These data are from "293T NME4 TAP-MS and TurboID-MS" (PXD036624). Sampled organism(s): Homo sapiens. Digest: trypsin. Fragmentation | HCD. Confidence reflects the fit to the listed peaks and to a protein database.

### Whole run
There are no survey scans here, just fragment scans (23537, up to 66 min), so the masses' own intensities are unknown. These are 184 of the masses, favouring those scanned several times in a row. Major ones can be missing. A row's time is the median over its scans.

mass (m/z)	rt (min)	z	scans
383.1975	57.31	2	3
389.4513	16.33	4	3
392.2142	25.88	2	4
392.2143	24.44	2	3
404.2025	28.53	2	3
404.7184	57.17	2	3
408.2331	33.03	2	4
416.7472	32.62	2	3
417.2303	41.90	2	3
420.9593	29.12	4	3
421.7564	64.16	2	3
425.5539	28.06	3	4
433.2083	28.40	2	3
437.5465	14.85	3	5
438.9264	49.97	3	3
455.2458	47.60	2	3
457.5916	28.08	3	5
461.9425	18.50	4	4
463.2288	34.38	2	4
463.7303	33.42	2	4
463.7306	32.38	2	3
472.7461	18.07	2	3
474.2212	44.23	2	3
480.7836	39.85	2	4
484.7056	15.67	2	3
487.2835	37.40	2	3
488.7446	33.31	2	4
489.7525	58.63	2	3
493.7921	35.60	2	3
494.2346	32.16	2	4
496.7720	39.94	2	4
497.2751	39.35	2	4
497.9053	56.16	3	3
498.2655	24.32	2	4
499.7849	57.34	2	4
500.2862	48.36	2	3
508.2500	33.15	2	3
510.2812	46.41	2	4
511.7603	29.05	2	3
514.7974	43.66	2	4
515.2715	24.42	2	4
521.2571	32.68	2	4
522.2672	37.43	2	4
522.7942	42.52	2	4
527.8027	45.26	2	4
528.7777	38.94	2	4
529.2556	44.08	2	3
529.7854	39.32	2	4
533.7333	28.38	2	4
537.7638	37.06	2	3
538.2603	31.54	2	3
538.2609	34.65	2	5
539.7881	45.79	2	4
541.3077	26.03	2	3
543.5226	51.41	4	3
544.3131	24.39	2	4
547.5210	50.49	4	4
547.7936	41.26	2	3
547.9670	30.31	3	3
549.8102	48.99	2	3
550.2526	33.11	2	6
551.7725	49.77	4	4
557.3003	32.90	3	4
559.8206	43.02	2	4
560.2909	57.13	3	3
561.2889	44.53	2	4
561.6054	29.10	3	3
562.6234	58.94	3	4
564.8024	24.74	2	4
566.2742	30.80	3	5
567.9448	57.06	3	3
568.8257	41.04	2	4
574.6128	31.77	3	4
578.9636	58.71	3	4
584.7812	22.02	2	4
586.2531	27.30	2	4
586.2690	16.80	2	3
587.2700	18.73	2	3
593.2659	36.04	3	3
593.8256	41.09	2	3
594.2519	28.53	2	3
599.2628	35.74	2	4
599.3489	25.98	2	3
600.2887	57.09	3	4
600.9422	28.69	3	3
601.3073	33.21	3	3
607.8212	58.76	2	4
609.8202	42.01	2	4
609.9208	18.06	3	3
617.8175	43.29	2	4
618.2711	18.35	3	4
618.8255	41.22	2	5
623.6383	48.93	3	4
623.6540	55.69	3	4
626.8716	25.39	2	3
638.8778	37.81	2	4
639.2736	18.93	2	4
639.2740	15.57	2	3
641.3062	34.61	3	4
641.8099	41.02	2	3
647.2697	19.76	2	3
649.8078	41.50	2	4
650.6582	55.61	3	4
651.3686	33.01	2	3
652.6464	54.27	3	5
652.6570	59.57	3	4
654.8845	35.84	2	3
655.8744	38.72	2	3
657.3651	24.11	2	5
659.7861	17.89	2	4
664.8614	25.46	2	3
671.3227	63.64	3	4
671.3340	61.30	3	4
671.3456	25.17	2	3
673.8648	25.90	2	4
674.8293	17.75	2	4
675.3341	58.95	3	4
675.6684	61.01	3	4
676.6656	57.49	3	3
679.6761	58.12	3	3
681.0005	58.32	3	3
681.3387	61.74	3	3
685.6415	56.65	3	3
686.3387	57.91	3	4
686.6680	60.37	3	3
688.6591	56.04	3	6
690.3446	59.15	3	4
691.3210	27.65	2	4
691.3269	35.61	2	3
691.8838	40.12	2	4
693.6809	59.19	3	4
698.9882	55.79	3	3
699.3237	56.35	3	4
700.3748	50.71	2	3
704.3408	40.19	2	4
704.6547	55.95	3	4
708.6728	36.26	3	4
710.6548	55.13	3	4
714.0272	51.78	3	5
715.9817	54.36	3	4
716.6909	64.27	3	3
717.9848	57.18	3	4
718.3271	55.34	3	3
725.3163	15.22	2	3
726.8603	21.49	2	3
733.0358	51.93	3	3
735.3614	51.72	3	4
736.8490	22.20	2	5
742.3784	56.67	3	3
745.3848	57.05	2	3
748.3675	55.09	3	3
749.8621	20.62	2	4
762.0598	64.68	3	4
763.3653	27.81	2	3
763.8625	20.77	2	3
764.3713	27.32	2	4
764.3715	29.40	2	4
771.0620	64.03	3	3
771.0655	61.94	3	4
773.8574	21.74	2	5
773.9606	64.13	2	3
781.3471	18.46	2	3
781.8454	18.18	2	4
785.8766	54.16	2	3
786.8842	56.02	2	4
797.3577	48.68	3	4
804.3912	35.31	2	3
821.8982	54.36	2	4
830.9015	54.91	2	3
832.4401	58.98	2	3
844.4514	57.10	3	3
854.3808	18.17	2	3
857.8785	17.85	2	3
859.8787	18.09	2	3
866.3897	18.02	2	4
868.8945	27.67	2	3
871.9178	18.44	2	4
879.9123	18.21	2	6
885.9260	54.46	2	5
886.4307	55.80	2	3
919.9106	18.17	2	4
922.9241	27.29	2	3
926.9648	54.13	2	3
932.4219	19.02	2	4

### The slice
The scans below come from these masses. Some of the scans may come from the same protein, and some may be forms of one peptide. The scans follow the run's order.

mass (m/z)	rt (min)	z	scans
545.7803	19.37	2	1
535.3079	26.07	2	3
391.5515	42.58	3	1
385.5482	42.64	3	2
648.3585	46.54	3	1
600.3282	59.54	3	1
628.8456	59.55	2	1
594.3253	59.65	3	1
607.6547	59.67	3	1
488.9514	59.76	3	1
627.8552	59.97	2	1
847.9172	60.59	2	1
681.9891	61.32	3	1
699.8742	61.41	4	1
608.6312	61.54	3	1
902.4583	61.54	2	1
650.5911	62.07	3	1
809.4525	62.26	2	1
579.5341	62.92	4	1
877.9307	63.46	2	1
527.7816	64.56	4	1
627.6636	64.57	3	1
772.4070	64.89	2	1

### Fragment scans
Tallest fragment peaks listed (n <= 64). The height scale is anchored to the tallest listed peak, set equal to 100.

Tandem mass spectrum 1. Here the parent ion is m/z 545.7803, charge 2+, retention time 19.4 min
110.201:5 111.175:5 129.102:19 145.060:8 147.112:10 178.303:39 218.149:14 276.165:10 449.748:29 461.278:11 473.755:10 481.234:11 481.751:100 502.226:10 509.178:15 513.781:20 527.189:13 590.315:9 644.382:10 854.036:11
Assignment: not identified

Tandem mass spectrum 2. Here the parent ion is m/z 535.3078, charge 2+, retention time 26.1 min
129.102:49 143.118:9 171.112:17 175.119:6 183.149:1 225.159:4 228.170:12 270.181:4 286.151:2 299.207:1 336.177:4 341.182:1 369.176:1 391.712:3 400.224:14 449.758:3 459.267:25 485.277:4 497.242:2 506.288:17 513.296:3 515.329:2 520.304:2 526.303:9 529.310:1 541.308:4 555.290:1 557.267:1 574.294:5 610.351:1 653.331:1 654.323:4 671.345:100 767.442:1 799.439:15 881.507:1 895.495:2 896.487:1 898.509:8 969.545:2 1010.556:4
Assignment: unassigned

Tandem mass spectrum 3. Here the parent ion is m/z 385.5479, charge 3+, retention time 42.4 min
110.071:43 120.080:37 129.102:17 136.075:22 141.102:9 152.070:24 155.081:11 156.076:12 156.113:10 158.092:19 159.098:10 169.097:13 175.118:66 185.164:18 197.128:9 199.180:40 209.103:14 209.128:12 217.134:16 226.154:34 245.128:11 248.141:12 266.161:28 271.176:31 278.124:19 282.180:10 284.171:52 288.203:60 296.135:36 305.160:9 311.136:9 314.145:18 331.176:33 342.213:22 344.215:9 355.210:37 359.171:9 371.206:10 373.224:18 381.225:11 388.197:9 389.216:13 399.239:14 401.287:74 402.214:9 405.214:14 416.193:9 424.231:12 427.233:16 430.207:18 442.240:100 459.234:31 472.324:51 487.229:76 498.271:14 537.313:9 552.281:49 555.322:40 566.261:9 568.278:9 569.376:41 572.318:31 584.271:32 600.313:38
Assignment: GFT(-18.01)AAGILSAHK (fair)
Source protein: Pyrroline-5-carboxylate reductase 2 (PYCR2, Q96C36), if the peptide is right
Interpreted peaks: {"y4": 442.240, "b6": 487.229, "y2": 284.171, "H immonium": 110.071, "y5": 555.322, "b7": 600.313, "y3": 355.210, "F immonium": 120.080, "internal SAH": 296.135, "a4": 331.176, "a6": 459.234, "a7": 572.318, "y2-H2O": 266.161, "internal SAH-H2O": 278.124, "b5": 430.207, "y1-H2O": 129.102, "y4-H2O": 424.231, "b4": 359.171, "y5-H2O": 537.313, "a5": 402.214}

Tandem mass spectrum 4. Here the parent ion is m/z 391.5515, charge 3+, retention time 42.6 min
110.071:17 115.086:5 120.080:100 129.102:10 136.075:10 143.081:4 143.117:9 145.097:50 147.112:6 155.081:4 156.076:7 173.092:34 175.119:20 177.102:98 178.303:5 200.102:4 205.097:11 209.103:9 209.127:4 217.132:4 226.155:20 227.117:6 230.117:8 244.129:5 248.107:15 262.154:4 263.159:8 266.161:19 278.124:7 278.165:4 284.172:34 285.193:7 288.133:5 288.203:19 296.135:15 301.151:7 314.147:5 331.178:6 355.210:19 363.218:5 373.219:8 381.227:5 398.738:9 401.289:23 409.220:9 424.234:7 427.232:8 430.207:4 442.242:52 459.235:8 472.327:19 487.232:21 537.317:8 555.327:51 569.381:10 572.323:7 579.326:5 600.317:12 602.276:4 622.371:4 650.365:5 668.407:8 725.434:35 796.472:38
Assignment: GFTAAGILSAHK (firm)
Source protein: Pyrroline-5-carboxylate reductase 2 (PYCR2, Q96C36)
Interpreted peaks: {"F immonium": 120.080, "a2": 177.102, "y4": 442.242, "y5": 555.327, "internal TA-CO": 145.097, "y8": 796.472, "y7": 725.434, "internal TA": 173.092, "y2": 284.172, "b6-H2O": 487.232, "y3": 355.210, "y2-H2O": 266.161, "H immonium": 110.071, "internal SAH": 296.135, "b7-H2O": 600.317, "b2": 205.097, "y1-H2O": 129.102, "y8²⁺": 398.738, "internal AH": 209.103, "internal LSAH": 409.220, "y6": 668.407, "y5-H2O": 537.317, "y4-H2O": 424.234, "internal SAH-H2O": 278.124, "internal TAAG": 301.151, "y1": 147.112, "internal TAA": 244.129, "y7²⁺": 363.218, "b3-H2O": 288.133, "internal AA-CO": 115.086, "internal TA-H2O": 155.081, "b5-H2O": 430.207, "internal AA": 143.081, "internal AAG": 200.102, "y5²⁺": 278.165}

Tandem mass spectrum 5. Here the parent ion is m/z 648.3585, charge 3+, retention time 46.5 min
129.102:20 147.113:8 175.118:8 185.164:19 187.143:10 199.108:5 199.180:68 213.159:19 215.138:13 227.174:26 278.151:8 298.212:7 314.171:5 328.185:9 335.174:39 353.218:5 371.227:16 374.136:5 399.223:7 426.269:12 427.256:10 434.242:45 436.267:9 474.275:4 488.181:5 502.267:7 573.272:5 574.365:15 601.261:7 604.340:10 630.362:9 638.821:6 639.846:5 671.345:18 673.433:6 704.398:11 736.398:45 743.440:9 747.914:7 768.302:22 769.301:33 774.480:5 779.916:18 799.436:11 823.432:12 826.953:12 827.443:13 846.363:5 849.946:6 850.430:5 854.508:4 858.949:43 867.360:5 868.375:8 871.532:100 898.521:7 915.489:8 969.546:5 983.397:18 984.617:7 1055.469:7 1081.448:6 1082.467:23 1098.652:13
Assignment: IIASSPEM(+15.99)NLPTVSALRK (firm)
Source protein: Pyrroline-5-carboxylate reductase 2 (PYCR2, Q96C36)
Interpreted peaks: {"y8": 871.532, "a2": 199.180, "y13²⁺": 736.398, "y16²⁺": 858.949, "b2": 227.174, "y1-H2O": 129.102, "y14²⁺": 779.916, "internal VSAL": 371.227, "y5": 574.365, "y10": 1098.652, "y16-CH4SO²⁺": 826.953, "y15²⁺": 823.432, "y13-CH4SO²⁺": 704.398, "y8²⁺": 436.267, "y17²⁺": 915.489, "y1": 147.113, "y9": 984.617, "internal PEM(+15.99)NL": 601.261, "b3": 298.212, "y14-CH4SO²⁺": 747.914, "y16-H2O²⁺": 849.946, "y6": 673.433, "internal PEM(+15.99)N": 488.181, "internal PT": 199.108, "internal PEM(+15.99)": 374.136, "y16-NH3²⁺": 850.430, "y7": 774.480, "y8-NH3": 854.508}

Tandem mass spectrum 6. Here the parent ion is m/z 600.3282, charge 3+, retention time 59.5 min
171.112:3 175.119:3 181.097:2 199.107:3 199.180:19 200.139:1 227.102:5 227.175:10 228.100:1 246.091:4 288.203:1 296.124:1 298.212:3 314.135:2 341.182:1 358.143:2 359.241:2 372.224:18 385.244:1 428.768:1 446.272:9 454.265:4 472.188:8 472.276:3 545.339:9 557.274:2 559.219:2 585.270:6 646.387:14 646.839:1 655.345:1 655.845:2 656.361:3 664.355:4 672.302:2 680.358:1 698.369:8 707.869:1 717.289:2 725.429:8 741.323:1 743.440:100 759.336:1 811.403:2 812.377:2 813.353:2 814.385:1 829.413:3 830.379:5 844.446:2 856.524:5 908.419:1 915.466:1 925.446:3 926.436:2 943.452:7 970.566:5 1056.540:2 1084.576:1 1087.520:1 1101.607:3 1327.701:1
Compared with scan 5, this peptide measures about 144.09 Da lighter. Recurring here: scan 5's b2 and b3. Shifted by that mass, divided by the ion's charge: that scan's y13²⁺ to 664.355 (y12²⁺ here), y14²⁺ to 707.869 (y13²⁺ here).
Assignment: IIASSPEMNLPTVSALR (firm)
Source protein: Pyrroline-5-carboxylate reductase 2 (PYCR2, Q96C36)
Interpreted peaks: {"y7": 743.440, "a2": 199.180, "y7²⁺": 372.224, "y6": 646.387, "b2": 227.175, "y4": 446.272, "y5": 545.339, "internal PEMN": 472.188, "y7-H2O": 725.429, "b7": 698.369, "b9": 943.452, "internal PEMNL": 585.270, "y9": 970.566, "y8": 856.524, "internal PE": 227.102, "internal MN": 246.091, "b5-H2O": 454.265, "y12²⁺": 664.355, "y10": 1101.607, "b8": 829.413, "internal PT": 199.107, "y1": 175.119, "b3": 298.212, "b5": 472.276, "internal PT-CO": 171.112, "b9-H2O": 925.446, "y12-NH3²⁺": 655.845, "b9-NH3": 926.436, "internal PEM": 358.143, "b10": 1056.540, "y3": 359.241, "internal SPE": 314.135, "internal PT-H2O": 181.097, "b8-H2O": 811.403, "y2": 288.203, "y12-H2O²⁺": 655.345, "b7-H2O": 680.358, "y12": 1327.701, "y10-NH3": 1084.576, "internal SPE-H2O": 296.124, "y8²⁺": 428.768, "b4": 385.244, "y13²⁺": 707.869}

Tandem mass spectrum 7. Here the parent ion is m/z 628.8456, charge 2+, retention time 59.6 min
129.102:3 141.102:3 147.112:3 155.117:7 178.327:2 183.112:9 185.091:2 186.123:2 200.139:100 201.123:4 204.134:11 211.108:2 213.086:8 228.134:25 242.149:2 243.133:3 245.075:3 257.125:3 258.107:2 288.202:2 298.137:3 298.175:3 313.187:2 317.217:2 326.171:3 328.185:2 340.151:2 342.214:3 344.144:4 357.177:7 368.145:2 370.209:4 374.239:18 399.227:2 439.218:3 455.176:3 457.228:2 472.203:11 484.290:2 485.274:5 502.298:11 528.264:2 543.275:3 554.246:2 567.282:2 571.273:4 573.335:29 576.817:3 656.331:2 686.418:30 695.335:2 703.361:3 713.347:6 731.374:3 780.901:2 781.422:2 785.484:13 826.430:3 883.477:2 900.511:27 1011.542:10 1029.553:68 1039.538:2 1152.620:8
Assignment: NIEDVIAQGIGK (firm)
Source protein: Large ribosomal subunit protein P2 (RPLP2, P05387)
Interpreted peaks: {"a2": 200.139, "y10": 1029.553, "y7": 686.418, "y6": 573.335, "y9": 900.511, "b2": 228.134, "y4": 374.239, "y8": 785.484, "y2": 204.134, "y5": 502.298, "b4": 472.203, "y10-H2O": 1011.542, "b3": 357.177, "y5-NH3": 485.274, "b5": 571.273, "internal EDV": 344.144, "internal IAQG": 370.209, "internal AQG": 257.125, "y1-H2O": 129.102, "internal IE": 243.133, "b4-NH3": 455.176, "y1": 147.112, "internal ED": 245.075, "a5": 543.275, "y3": 317.217, "internal IEDV": 457.228, "internal DVI": 328.185, "b3-NH3": 340.151, "b2-NH3": 211.108, "y2-H2O": 186.123, "b5-NH3": 554.246, "internal IAQ": 313.187}

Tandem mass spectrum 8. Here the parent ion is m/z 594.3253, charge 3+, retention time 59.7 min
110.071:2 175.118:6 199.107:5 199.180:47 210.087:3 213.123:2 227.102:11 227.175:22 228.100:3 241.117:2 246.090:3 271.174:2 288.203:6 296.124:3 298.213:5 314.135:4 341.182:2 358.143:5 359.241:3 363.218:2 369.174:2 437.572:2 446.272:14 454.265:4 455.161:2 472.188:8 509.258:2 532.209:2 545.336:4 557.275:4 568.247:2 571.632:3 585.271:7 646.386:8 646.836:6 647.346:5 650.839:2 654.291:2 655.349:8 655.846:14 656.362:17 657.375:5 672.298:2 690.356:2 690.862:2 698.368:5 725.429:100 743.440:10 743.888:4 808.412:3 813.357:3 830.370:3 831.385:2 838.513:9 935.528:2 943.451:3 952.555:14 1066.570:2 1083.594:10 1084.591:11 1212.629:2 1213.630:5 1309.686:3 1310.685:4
Assignment: unassigned

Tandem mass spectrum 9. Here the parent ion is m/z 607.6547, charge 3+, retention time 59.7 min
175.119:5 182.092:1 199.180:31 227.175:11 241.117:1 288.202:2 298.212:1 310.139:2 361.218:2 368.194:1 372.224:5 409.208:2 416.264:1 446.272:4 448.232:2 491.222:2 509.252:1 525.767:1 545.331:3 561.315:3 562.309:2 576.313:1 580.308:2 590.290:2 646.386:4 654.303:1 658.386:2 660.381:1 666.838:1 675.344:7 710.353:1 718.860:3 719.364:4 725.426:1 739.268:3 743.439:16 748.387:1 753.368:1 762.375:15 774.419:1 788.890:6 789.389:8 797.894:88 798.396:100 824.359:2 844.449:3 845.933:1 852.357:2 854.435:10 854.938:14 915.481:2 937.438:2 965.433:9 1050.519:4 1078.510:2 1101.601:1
Compared with scan 6, this peptide measures about 21.98 Da heavier. The peaks in common include that scan's b3, y1, y2, y4, y6, y7, y7²⁺ and y10. Moved by the same mass, divided by the ion's charge: scan 6's b9 to 965.433, b10 to 1078.510, y12²⁺ to 675.344, y13²⁺ to 718.860.
Assignment: IIASSPEMNLPTVSALR with a sodium ion in place of a proton (+21.982 Da); the site is not settled (good)
Source protein: Pyrroline-5-carboxylate reductase 2 (PYCR2, Q96C36)
Interpreted peaks: {"y15²⁺ M+1": 798.396, "y15²⁺": 797.894, "a2": 199.180, "y7": 743.439, "y14²⁺": 762.375, "y16²⁺ M+1": 854.938, "b2": 227.175, "y16²⁺": 854.435, "b9": 965.433, "y15-H2O²⁺ M+1": 789.389, "y12²⁺": 675.344, "y15-H2O²⁺": 788.890, "y1": 175.119, "y7²⁺": 372.224, "a10": 1050.519, "y6": 646.386, "y13²⁺ M+1": 719.364, "y4": 446.272, "y13²⁺": 718.860, "b10": 1078.510, "y2": 288.202, "a9": 937.438, "y14-H2O²⁺": 753.368, "y7-H2O": 725.426, "b3": 298.212, "y13-NH3²⁺": 710.353, "y10": 1101.601}

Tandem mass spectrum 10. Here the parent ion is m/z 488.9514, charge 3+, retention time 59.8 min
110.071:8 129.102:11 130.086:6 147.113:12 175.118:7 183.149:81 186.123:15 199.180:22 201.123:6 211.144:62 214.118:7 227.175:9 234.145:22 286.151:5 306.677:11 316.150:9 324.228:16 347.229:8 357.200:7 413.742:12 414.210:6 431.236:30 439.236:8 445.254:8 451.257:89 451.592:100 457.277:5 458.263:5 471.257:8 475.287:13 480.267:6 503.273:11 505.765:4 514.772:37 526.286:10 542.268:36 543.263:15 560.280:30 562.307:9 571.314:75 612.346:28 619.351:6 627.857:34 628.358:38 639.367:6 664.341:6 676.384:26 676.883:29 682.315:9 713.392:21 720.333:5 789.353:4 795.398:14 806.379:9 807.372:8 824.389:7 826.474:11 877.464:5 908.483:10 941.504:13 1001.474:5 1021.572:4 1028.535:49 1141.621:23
Assignment: IPLLSDLTHQISK (firm)
Source protein: Peroxiredoxin-4 (PRDX4, Q13162)
Interpreted peaks: {"y12³⁺ M+1": 451.592, "y12³⁺": 451.257, "a2": 183.149, "y10²⁺": 571.314, "b2": 211.144, "y9": 1028.535, "y11²⁺ M+1": 628.358, "y9²⁺": 514.772, "y11²⁺": 627.857, "y12²⁺ M+1": 676.883, "y5": 612.346, "y12²⁺": 676.384, "y10": 1141.621, "internal LL-CO": 199.180, "y2": 234.145, "y6": 713.392, "b3": 324.228, "y8": 941.504, "y4": 475.287, "y1": 147.113, "y7²⁺": 413.742, "y7": 826.474, "y5²⁺": 306.677, "y1-H2O": 129.102, "internal PLLSD": 526.286, "internal LL": 227.175, "y10-H2O²⁺": 562.307, "internal LSD": 316.150, "H immonium": 110.071, "y3": 347.229, "y8²⁺": 471.257, "y6²⁺": 357.200, "y1-NH3": 130.086, "b6": 639.367, "internal LS": 201.123, "y4-NH3": 458.263, "y4-H2O": 457.277, "y9-H2O²⁺": 505.765}

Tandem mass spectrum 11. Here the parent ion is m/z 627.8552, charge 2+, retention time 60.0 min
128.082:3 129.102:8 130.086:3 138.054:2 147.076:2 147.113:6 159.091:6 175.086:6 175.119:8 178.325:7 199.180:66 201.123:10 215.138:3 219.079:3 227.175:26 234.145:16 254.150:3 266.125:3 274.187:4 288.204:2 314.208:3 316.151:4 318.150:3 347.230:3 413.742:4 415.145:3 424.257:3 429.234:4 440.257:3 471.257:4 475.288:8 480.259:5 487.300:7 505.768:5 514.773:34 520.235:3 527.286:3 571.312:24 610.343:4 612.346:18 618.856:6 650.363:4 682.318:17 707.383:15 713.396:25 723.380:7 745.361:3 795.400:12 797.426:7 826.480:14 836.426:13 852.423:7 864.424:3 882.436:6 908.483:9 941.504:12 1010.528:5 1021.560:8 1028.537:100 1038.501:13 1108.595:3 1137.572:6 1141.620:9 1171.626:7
Compared with scan 10, the neutral mass is about 210.14 Da lighter. Shared peaks include scan 10's y7, y7²⁺, y8, y8²⁺, y9, y9²⁺, y10 and y10²⁺. Moved by the same mass: scan 10's b6 to 429.234 (b4 here).
Assignment: LLSDLTHQISK (firm)
Source protein: Peroxiredoxin-4 (PRDX4, Q13162)
Interpreted peaks: {"y9": 1028.537, "a2": 199.180, "y9²⁺": 514.773, "b2": 227.175, "y6": 713.396, "y10²⁺": 571.312, "y5": 612.346, "y2": 234.145, "y7": 826.480, "y8": 941.504, "internal LS": 201.123, "y10": 1141.620, "b8": 908.483, "y4": 475.288, "y1-H2O": 129.102, "b9": 1021.560, "y1": 147.113, "prec-H2O²⁺": 618.856, "y9-H2O": 1010.528, "y9-H2O²⁺": 505.768, "internal LTHQ": 480.259, "y8²⁺": 471.257, "b4": 429.234, "internal LSD": 316.151, "y7²⁺": 413.742, "b10": 1108.595, "y1-NH3": 130.086, "y3": 347.230, "internal LT": 215.138, "b3": 314.208, "internal HQ": 266.125}

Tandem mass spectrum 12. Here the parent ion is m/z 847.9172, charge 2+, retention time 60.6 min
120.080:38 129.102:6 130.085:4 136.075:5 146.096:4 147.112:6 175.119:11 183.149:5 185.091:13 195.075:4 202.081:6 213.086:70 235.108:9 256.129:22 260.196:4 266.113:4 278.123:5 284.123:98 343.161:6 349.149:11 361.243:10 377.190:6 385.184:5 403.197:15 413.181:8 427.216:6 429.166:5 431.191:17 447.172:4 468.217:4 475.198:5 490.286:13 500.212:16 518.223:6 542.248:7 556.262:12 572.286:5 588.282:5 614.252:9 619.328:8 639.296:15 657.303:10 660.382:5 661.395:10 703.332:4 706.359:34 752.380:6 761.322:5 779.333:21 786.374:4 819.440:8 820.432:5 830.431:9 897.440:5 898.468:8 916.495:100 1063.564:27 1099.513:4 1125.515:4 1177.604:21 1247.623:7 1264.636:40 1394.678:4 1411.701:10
Assignment: (+26.02)-EGAFSNFPISEETIK (good)
Source protein: Nucleolar RNA helicase 2 (DDX21, Q9NR30) (or a close relative)
Interpreted peaks: {"y8": 916.495, "b3": 284.123, "b2": 213.086, "y11": 1264.636, "F immonium": 120.080, "y6": 706.359, "y9": 1063.564, "a3": 256.129, "b7": 779.333, "y10": 1177.604, "b4": 431.191, "b5-H2O": 500.212, "a4": 403.197, "a2": 185.091, "y4": 490.286, "internal PISEE": 556.262, "internal FSN": 349.149, "internal PISEET": 657.303, "y12": 1411.701, "y3": 361.243, "b6-H2O": 614.252, "internal FS": 235.108, "y7": 819.440, "b4-H2O": 413.181, "y5": 619.328, "y1": 147.112, "internal SN": 202.081, "y1-H2O": 129.102, "internal PISE": 427.216, "b5": 518.223, "b7-H2O": 761.322, "y2": 260.196, "y12-NH3": 1394.678, "y1-NH3": 130.085, "internal SEET": 447.172, "b2-H2O": 195.075, "b3-H2O": 266.113}

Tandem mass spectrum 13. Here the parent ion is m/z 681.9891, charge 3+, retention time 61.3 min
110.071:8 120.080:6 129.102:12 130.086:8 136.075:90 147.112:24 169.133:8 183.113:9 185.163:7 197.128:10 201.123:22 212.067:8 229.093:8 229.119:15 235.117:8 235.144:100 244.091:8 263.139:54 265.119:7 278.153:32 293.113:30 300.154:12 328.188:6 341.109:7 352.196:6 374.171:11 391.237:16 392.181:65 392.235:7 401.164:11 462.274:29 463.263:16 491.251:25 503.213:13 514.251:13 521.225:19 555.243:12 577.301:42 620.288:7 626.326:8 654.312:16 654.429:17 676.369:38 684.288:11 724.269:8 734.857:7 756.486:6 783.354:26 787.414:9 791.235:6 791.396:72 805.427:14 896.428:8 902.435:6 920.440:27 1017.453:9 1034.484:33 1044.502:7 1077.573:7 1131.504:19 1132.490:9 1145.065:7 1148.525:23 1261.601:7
Assignment: YVEVYEINNEDVDALMK (firm)
Source protein: G-rich sequence factor 1 (GRSF1, Q12849)
Interpreted peaks: {"a2": 235.144, "Y immonium": 136.075, "y7": 791.396, "b3": 392.181, "b2": 263.139, "y5": 577.301, "y6": 676.369, "y9": 1034.484, "y2": 278.153, "internal YE": 293.113, "y4": 462.274, "y8": 920.440, "b6": 783.354, "b4": 491.251, "y1": 147.112, "y10": 1148.525, "internal VE-CO": 201.123, "internal EVYE": 521.225, "y10-NH3": 1131.504, "b5": 654.312, "y3": 391.237, "internal VE": 229.119, "y1-H2O": 129.102, "internal DAL": 300.154, "b3-H2O": 374.171, "internal DVDA": 401.164, "y9-NH3": 1017.453, "y1-NH3": 130.086, "internal NE": 244.091, "internal NN": 229.093, "internal YE-CO": 265.119, "y11": 1261.601, "internal VEV": 328.188, "y8-H2O": 902.435}

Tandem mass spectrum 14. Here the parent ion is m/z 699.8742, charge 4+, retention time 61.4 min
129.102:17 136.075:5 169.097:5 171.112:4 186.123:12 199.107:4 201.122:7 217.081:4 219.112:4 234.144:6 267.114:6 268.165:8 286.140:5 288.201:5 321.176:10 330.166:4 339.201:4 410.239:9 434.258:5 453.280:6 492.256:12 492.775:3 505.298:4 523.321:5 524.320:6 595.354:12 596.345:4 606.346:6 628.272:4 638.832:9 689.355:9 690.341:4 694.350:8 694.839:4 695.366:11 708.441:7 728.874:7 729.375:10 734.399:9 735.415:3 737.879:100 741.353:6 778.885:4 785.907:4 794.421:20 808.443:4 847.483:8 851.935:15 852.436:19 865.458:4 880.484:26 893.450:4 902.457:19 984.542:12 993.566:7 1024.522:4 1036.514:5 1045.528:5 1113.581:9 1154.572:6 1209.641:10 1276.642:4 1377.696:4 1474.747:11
Assignment: GKPAVAALGDLTDLPTYEHIQTALSSK (firm)
Source protein: Mitochondrial-processing peptidase subunit alpha (PMPCA, Q10713)
Interpreted peaks: {"y13²⁺": 737.879, "b10": 880.484, "y14²⁺": 794.421, "y15²⁺ M+1": 852.436, "y16²⁺": 902.457, "y1-H2O": 129.102, "y15²⁺": 851.935, "b7": 595.354, "y9": 984.542, "y13³⁺": 492.256, "b2": 186.123, "prec-H2O⁴⁺": 695.366, "y13": 1474.747, "y3": 321.176, "b13": 1209.641, "y13-H2O²⁺ M+1": 729.375, "y7": 734.399, "internal PAVAA": 410.239, "y10": 1113.581, "y11²⁺": 638.832, "y12²⁺": 689.355, "y8": 847.483, "internal PAV": 268.165, "b11": 993.566, "internal LS": 201.122, "y13-H2O²⁺": 728.874, "b8": 708.441, "b5": 453.280, "b6": 524.320, "internal PTYEHI": 741.353, "y2": 234.144, "y6": 606.346, "b2-NH3": 169.097, "internal PAVAAL": 523.321, "internal LGD": 286.140, "y4": 434.258, "Y immonium": 136.075, "y19-NH3²⁺": 1036.514, "internal TD": 217.081, "y11": 1276.642, "y14-NH3²⁺": 785.907, "internal PTYEH": 628.272, "internal PAVA": 339.201, "internal DLT": 330.166, "y5": 505.298, "internal PT": 199.107, "y16-H2O²⁺": 893.450, "y12": 1377.696, "internal AV": 171.112, "y9²⁺": 492.775}

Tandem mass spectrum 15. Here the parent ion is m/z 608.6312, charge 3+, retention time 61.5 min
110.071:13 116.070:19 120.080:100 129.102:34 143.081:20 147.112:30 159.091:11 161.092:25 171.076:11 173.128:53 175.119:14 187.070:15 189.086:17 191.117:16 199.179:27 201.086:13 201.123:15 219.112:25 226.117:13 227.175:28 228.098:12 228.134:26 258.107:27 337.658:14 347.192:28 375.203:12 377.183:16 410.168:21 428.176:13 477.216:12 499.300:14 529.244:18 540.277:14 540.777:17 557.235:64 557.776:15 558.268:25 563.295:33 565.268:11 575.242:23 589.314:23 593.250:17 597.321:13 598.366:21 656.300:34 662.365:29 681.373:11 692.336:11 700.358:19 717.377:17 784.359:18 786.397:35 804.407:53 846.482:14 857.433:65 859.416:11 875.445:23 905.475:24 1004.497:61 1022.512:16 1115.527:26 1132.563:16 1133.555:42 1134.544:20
Assignment: unassigned

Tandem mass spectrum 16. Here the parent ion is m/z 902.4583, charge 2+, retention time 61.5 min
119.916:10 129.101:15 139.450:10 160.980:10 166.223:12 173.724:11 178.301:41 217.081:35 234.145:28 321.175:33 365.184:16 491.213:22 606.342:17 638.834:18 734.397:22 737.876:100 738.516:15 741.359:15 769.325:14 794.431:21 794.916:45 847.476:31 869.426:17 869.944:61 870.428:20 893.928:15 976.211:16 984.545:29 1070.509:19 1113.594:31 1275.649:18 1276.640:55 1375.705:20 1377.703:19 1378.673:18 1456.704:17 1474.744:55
Compared with scan 14, this peptide measures about 992.57 Da lighter. The peaks in common include that scan's y9, y10, y11, y11²⁺, y12, y13, y13²⁺ and y14²⁺. Shifted by that mass: that scan's b13 to 217.081 (b2 here).
Assignment: TDLPTYEHIQTALSSK (firm)
Source protein: Mitochondrial-processing peptidase subunit alpha (PMPCA, Q10713)
Interpreted peaks: {"y13²⁺": 737.876, "y11": 1276.640, "y13": 1474.744, "b2": 217.081, "y3": 321.175, "y8": 847.476, "y10": 1113.594, "y9": 984.545, "y2": 234.145, "internal PTYE": 491.213, "y7": 734.397, "y14²⁺": 794.431, "y12": 1377.703, "b9": 1070.509, "y11²⁺": 638.834, "y6": 606.342, "prec-NH3²⁺": 893.928, "y1-H2O": 129.101}

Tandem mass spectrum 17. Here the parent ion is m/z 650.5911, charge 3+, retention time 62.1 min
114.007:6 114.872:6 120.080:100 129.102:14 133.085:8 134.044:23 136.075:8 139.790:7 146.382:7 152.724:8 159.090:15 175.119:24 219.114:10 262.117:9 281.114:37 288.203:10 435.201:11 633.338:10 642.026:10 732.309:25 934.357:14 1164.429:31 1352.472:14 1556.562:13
Assignment: KEESEESDDDMGFGLFD (good)
Source protein: Large ribosomal subunit protein P2 (RPLP2, P05387) (or a close relative)
Interpreted peaks: {"F immonium": 120.080, "y2": 281.114, "b10": 1164.429, "b6": 732.309, "y1": 134.044, "b12": 1352.472, "b8": 934.357, "b14": 1556.562, "internal GFG": 262.117}

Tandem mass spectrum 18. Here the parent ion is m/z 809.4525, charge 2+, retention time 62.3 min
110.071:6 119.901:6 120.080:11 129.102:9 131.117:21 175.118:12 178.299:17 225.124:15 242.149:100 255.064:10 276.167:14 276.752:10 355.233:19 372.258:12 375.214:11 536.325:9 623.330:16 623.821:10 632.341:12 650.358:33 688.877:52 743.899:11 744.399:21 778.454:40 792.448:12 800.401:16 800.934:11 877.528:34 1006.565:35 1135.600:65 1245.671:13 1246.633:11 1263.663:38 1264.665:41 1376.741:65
Assignment: LQLQEEVKNFITR (firm)
Source protein: Small ribosomal subunit protein mS26 (MRPS26, Q9BYN8)
Interpreted peaks: {"b2": 242.149, "y9": 1135.600, "y11": 1376.741, "y11²⁺": 688.877, "y10 M+1": 1264.665, "y6": 778.454, "y10": 1263.663, "y8": 1006.565, "y7": 877.528, "y5": 650.358, "y12-NH3²⁺": 744.399, "b3": 355.233, "y10-H2O²⁺": 623.330, "b2-NH3": 225.124, "y2": 276.167, "y10²⁺": 632.341, "y1": 175.118, "y12-H2O²⁺": 743.899, "prec-NH3²⁺": 800.934, "y10-NH3": 1246.633, "F immonium": 120.080, "y10-NH3²⁺": 623.821}

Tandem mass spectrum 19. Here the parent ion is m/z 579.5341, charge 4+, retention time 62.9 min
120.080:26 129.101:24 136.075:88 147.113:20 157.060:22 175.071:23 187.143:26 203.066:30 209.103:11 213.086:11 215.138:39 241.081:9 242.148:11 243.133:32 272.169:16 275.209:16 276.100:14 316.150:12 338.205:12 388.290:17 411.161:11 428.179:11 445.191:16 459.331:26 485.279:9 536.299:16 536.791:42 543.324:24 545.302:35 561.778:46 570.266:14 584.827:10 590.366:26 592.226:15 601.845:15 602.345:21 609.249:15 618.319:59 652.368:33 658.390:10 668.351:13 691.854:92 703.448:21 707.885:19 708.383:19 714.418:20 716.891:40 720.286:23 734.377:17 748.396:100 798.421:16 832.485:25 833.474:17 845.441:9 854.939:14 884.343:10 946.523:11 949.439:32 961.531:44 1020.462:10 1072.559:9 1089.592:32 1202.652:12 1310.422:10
Assignment: SDLEM(+15.99)QYETLQEELMALKK (firm)
Source protein: Keratin, type I cytoskeletal 9 (KRT9, P35527) (or a close relative), a common contaminant
Interpreted peaks: {"Y immonium": 136.075, "y8": 961.531, "y9-NH3²⁺": 536.791, "y12²⁺": 716.891, "internal TL": 215.138, "y9²⁺": 545.302, "y11²⁺": 652.368, "internal LE": 243.133, "y9": 1089.592, "b2": 203.066, "internal TL-CO": 187.143, "y4": 459.331, "y5": 590.366, "y7": 832.485, "y1-H2O": 129.101, "a2": 175.071, "b6": 720.286, "y10²⁺ M+1": 602.345, "y6": 703.448, "y1": 147.113, "y12-NH3²⁺": 708.383, "y12-H2O²⁺": 707.885, "y3": 388.290, "b4": 445.191, "y13²⁺": 798.421, "y2": 275.209, "y9-H2O²⁺": 536.299, "b5": 592.226, "y10²⁺": 601.845, "internal M(+15.99)Q": 276.100, "b3": 316.150, "internal LQ": 242.148, "y9-NH3": 1072.559}

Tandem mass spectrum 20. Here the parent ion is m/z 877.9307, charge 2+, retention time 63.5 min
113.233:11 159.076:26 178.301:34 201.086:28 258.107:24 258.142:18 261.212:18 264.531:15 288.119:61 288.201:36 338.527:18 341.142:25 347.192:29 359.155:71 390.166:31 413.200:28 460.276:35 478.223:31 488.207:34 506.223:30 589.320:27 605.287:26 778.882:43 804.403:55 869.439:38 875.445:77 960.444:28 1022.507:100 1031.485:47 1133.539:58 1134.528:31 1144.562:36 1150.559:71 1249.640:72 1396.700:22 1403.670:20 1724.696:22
Assignment: TGEAFVQFASQEIAEK (tentative); or TGEAFVQFASQELAEK (tentative)
Source protein: Heterogeneous nuclear ribonucleoprotein H (HNRNPH1, P31943) (or a close relative)
Interpreted peaks, taking the likeliest candidate: {"y9": 1022.507, "y8": 875.445, "y11": 1249.640, "b4": 359.155, "y10": 1150.559, "b3": 288.119, "y10-NH3": 1133.539, "y7": 804.403, "y4": 460.276, "b5-H2O": 488.207, "b5": 506.223, "y3": 347.192, "internal EA": 201.086, "y5": 589.320, "b6": 605.287, "b2": 159.076, "b4-H2O": 341.142, "internal QE": 258.107, "y12": 1396.700, "y2-H2O": 258.142}

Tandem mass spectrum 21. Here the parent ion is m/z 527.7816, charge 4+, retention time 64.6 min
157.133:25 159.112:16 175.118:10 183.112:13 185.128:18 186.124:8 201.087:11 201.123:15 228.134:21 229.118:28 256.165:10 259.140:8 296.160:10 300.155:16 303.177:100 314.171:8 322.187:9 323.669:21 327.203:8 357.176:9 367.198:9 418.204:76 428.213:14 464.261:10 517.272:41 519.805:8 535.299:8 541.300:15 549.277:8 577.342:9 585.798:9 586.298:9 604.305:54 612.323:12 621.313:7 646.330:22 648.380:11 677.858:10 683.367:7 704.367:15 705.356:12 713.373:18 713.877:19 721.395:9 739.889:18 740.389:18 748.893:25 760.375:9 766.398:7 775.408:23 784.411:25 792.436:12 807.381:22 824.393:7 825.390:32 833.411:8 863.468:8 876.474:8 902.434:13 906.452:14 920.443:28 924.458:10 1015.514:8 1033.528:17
Assignment: GAVEALAAALAHISGATSVDQR (firm)
Source protein: Nucleolar RNA helicase 2 (DDX21, Q9NR30)
Interpreted peaks: {"y2": 303.177, "y3": 418.204, "y5": 604.305, "y4": 517.272, "y9": 920.443, "internal VE": 229.118, "y15²⁺": 748.893, "y16²⁺": 784.411, "internal AL-CO": 157.133, "y16-H2O²⁺": 775.408, "b3": 228.134, "y14²⁺ M+1": 713.877, "y15-H2O²⁺ M+1": 740.389, "y14²⁺": 713.373, "internal AL": 185.128, "y15-H2O²⁺": 739.889, "y10": 1033.528, "internal AVE": 300.155, "internal IS": 201.123, "y14-H2O²⁺": 704.367, "b6": 541.300, "b5": 428.213, "y9-H2O": 902.434, "internal IS-H2O": 183.112, "y6": 705.356, "internal EA": 201.087, "internal EAL-H2O": 296.160, "internal ALA": 256.165, "y1": 175.118, "y13²⁺": 677.858, "y5-H2O": 586.298, "b4": 357.176, "y11²⁺": 585.798, "internal LAH": 322.187, "y8": 833.411, "internal ALAA": 327.203, "y10-H2O": 1015.514, "internal EAL": 314.171, "y18²⁺": 876.474, "y4²⁺": 259.140, "y12²⁺": 621.313, "b8": 683.367}

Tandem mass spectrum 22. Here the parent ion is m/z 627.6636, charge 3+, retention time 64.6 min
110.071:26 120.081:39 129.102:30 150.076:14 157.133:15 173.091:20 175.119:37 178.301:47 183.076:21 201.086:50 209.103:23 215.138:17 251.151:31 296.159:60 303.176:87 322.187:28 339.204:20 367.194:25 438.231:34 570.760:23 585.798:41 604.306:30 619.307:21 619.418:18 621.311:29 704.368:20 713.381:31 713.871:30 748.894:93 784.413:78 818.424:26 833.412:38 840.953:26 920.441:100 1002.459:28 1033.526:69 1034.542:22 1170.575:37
Relative to scan 21, this peptide measures about 227.13 Da lighter. The peaks in common include that scan's y8, y9, y10, y11²⁺, y12²⁺, y14²⁺, y15²⁺ and y16²⁺. Shifted by that mass: that scan's b5 to 201.086 (b2 here).
Assignment: EALAAALAHISGATSVDQR (firm)
Source protein: Nucleolar RNA helicase 2 (DDX21, Q9NR30)
Interpreted peaks: {"y9": 920.441, "y15²⁺": 748.894, "y2": 303.176, "y16²⁺": 784.413, "y10": 1033.526, "b3-H2O": 296.159, "b2": 201.086, "y11²⁺": 585.798, "y8": 833.412, "y11": 1170.575, "y1": 175.119, "b5-H2O": 438.231, "y14²⁺": 713.381, "internal HI": 251.151, "y5": 604.306, "y12²⁺": 621.311, "internal LAH": 322.187, "y17²⁺": 840.953, "H immonium": 110.071, "b4-H2O": 367.194, "internal AH": 209.103, "b2-H2O": 183.076, "y14-H2O²⁺": 704.368, "a2": 173.091}

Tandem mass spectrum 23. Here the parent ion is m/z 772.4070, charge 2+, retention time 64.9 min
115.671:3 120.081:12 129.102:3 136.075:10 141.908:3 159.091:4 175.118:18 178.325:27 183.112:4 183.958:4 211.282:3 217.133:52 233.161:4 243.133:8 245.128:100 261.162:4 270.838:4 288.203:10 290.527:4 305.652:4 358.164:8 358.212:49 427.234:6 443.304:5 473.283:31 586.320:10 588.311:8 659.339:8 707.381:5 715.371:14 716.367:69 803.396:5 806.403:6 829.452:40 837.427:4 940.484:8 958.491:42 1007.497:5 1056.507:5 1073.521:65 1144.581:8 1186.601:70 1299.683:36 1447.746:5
Assignment: PFILDEIGADVQAR (firm)
Source protein: Pyrroline-5-carboxylate reductase 2 (PYCR2, Q96C36)
Interpreted peaks: {"b2": 245.128, "y11": 1186.601, "y7": 716.367, "y10": 1073.521, "a2": 217.133, "b3": 358.212, "y9": 958.491, "y8": 829.452, "y12": 1299.683, "y4": 473.283, "y1": 175.118, "b6": 715.371, "F immonium": 120.081, "b5": 586.320, "y5": 588.311, "y9-H2O": 940.484, "y6": 659.339, "internal EI": 243.133, "internal FI": 261.162}

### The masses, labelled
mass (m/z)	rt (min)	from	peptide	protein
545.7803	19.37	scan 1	no label	-
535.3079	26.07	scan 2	no label	-
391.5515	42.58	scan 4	GFTAAGILSAHK	PYCR2
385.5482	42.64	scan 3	GFT(-18.01)AAGILSAHK (uncertain)	PYCR2, if the peptide is right
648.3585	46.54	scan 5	IIASSPEM(+15.99)NLPTVSALRK	PYCR2
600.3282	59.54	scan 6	IIASSPEMNLPTVSALR	PYCR2
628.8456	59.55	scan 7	NIEDVIAQGIGK	RPLP2
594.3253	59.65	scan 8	no label	-
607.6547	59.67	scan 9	IIASSPEMNLPTVSALR and a sodium ion in place of a proton (+21.982 Da), position not fixed by the fragments	PYCR2
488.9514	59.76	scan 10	IPLLSDLTHQISK	PRDX4
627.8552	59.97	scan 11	LLSDLTHQISK	PRDX4
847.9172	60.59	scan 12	(+26.02)-EGAFSNFPISEETIK	DDX21 (or a close relative)
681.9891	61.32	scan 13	YVEVYEINNEDVDALMK	GRSF1
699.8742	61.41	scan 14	GKPAVAALGDLTDLPTYEHIQTALSSK	PMPCA
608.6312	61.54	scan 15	no label	-
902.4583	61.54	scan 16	TDLPTYEHIQTALSSK	PMPCA
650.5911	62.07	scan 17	KEESEESDDDMGFGLFD	RPLP2 (or a close relative)
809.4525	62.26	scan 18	LQLQEEVKNFITR	MRPS26
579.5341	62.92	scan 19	SDLEM(+15.99)QYETLQEELMALKK	KRT9 (or a close relative), a contaminant
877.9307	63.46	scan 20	TGEAFVQFASQEIAEK (I or L uncertain)	HNRNPH1 (or a close relative)
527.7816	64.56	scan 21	GAVEALAAALAHISGATSVDQR	DDX21
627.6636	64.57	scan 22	EALAAALAHISGATSVDQR	DDX21
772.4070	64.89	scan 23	PFILDEIGADVQAR	PYCR2

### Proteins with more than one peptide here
- Scans 4, 5, 6, 9 and 23: 4 peptides of Pyrroline-5-carboxylate reductase 2 (PYCR2, Q96C36). These scans cover residues 18-47 and 76-89 of its 320 residues. Scan 3 may belong here too.
- Scans 7 and 17: 2 peptides of Large ribosomal subunit protein P2 (RPLP2, P05387). These scans cover residues 50-61 and 99-115 of its 115 residues. 1 of the peptides could also come from a close relative.
- Scans 10 and 11: 2 peptides of Peroxiredoxin-4 (PRDX4, Q13162). These scans cover residues 174-186 of its 271 residues.
- Scans 12, 21 and 22: 3 peptides of Nucleolar RNA helicase 2 (DDX21, Q9NR30). These scans cover residues 185-199 and 606-627 of its 783 residues. 1 of the peptides could also come from a close relative.
- Scans 14 and 16: 2 peptides of Mitochondrial-processing peptidase subunit alpha (PMPCA, Q10713). These scans cover residues 487-513 of its 525 residues.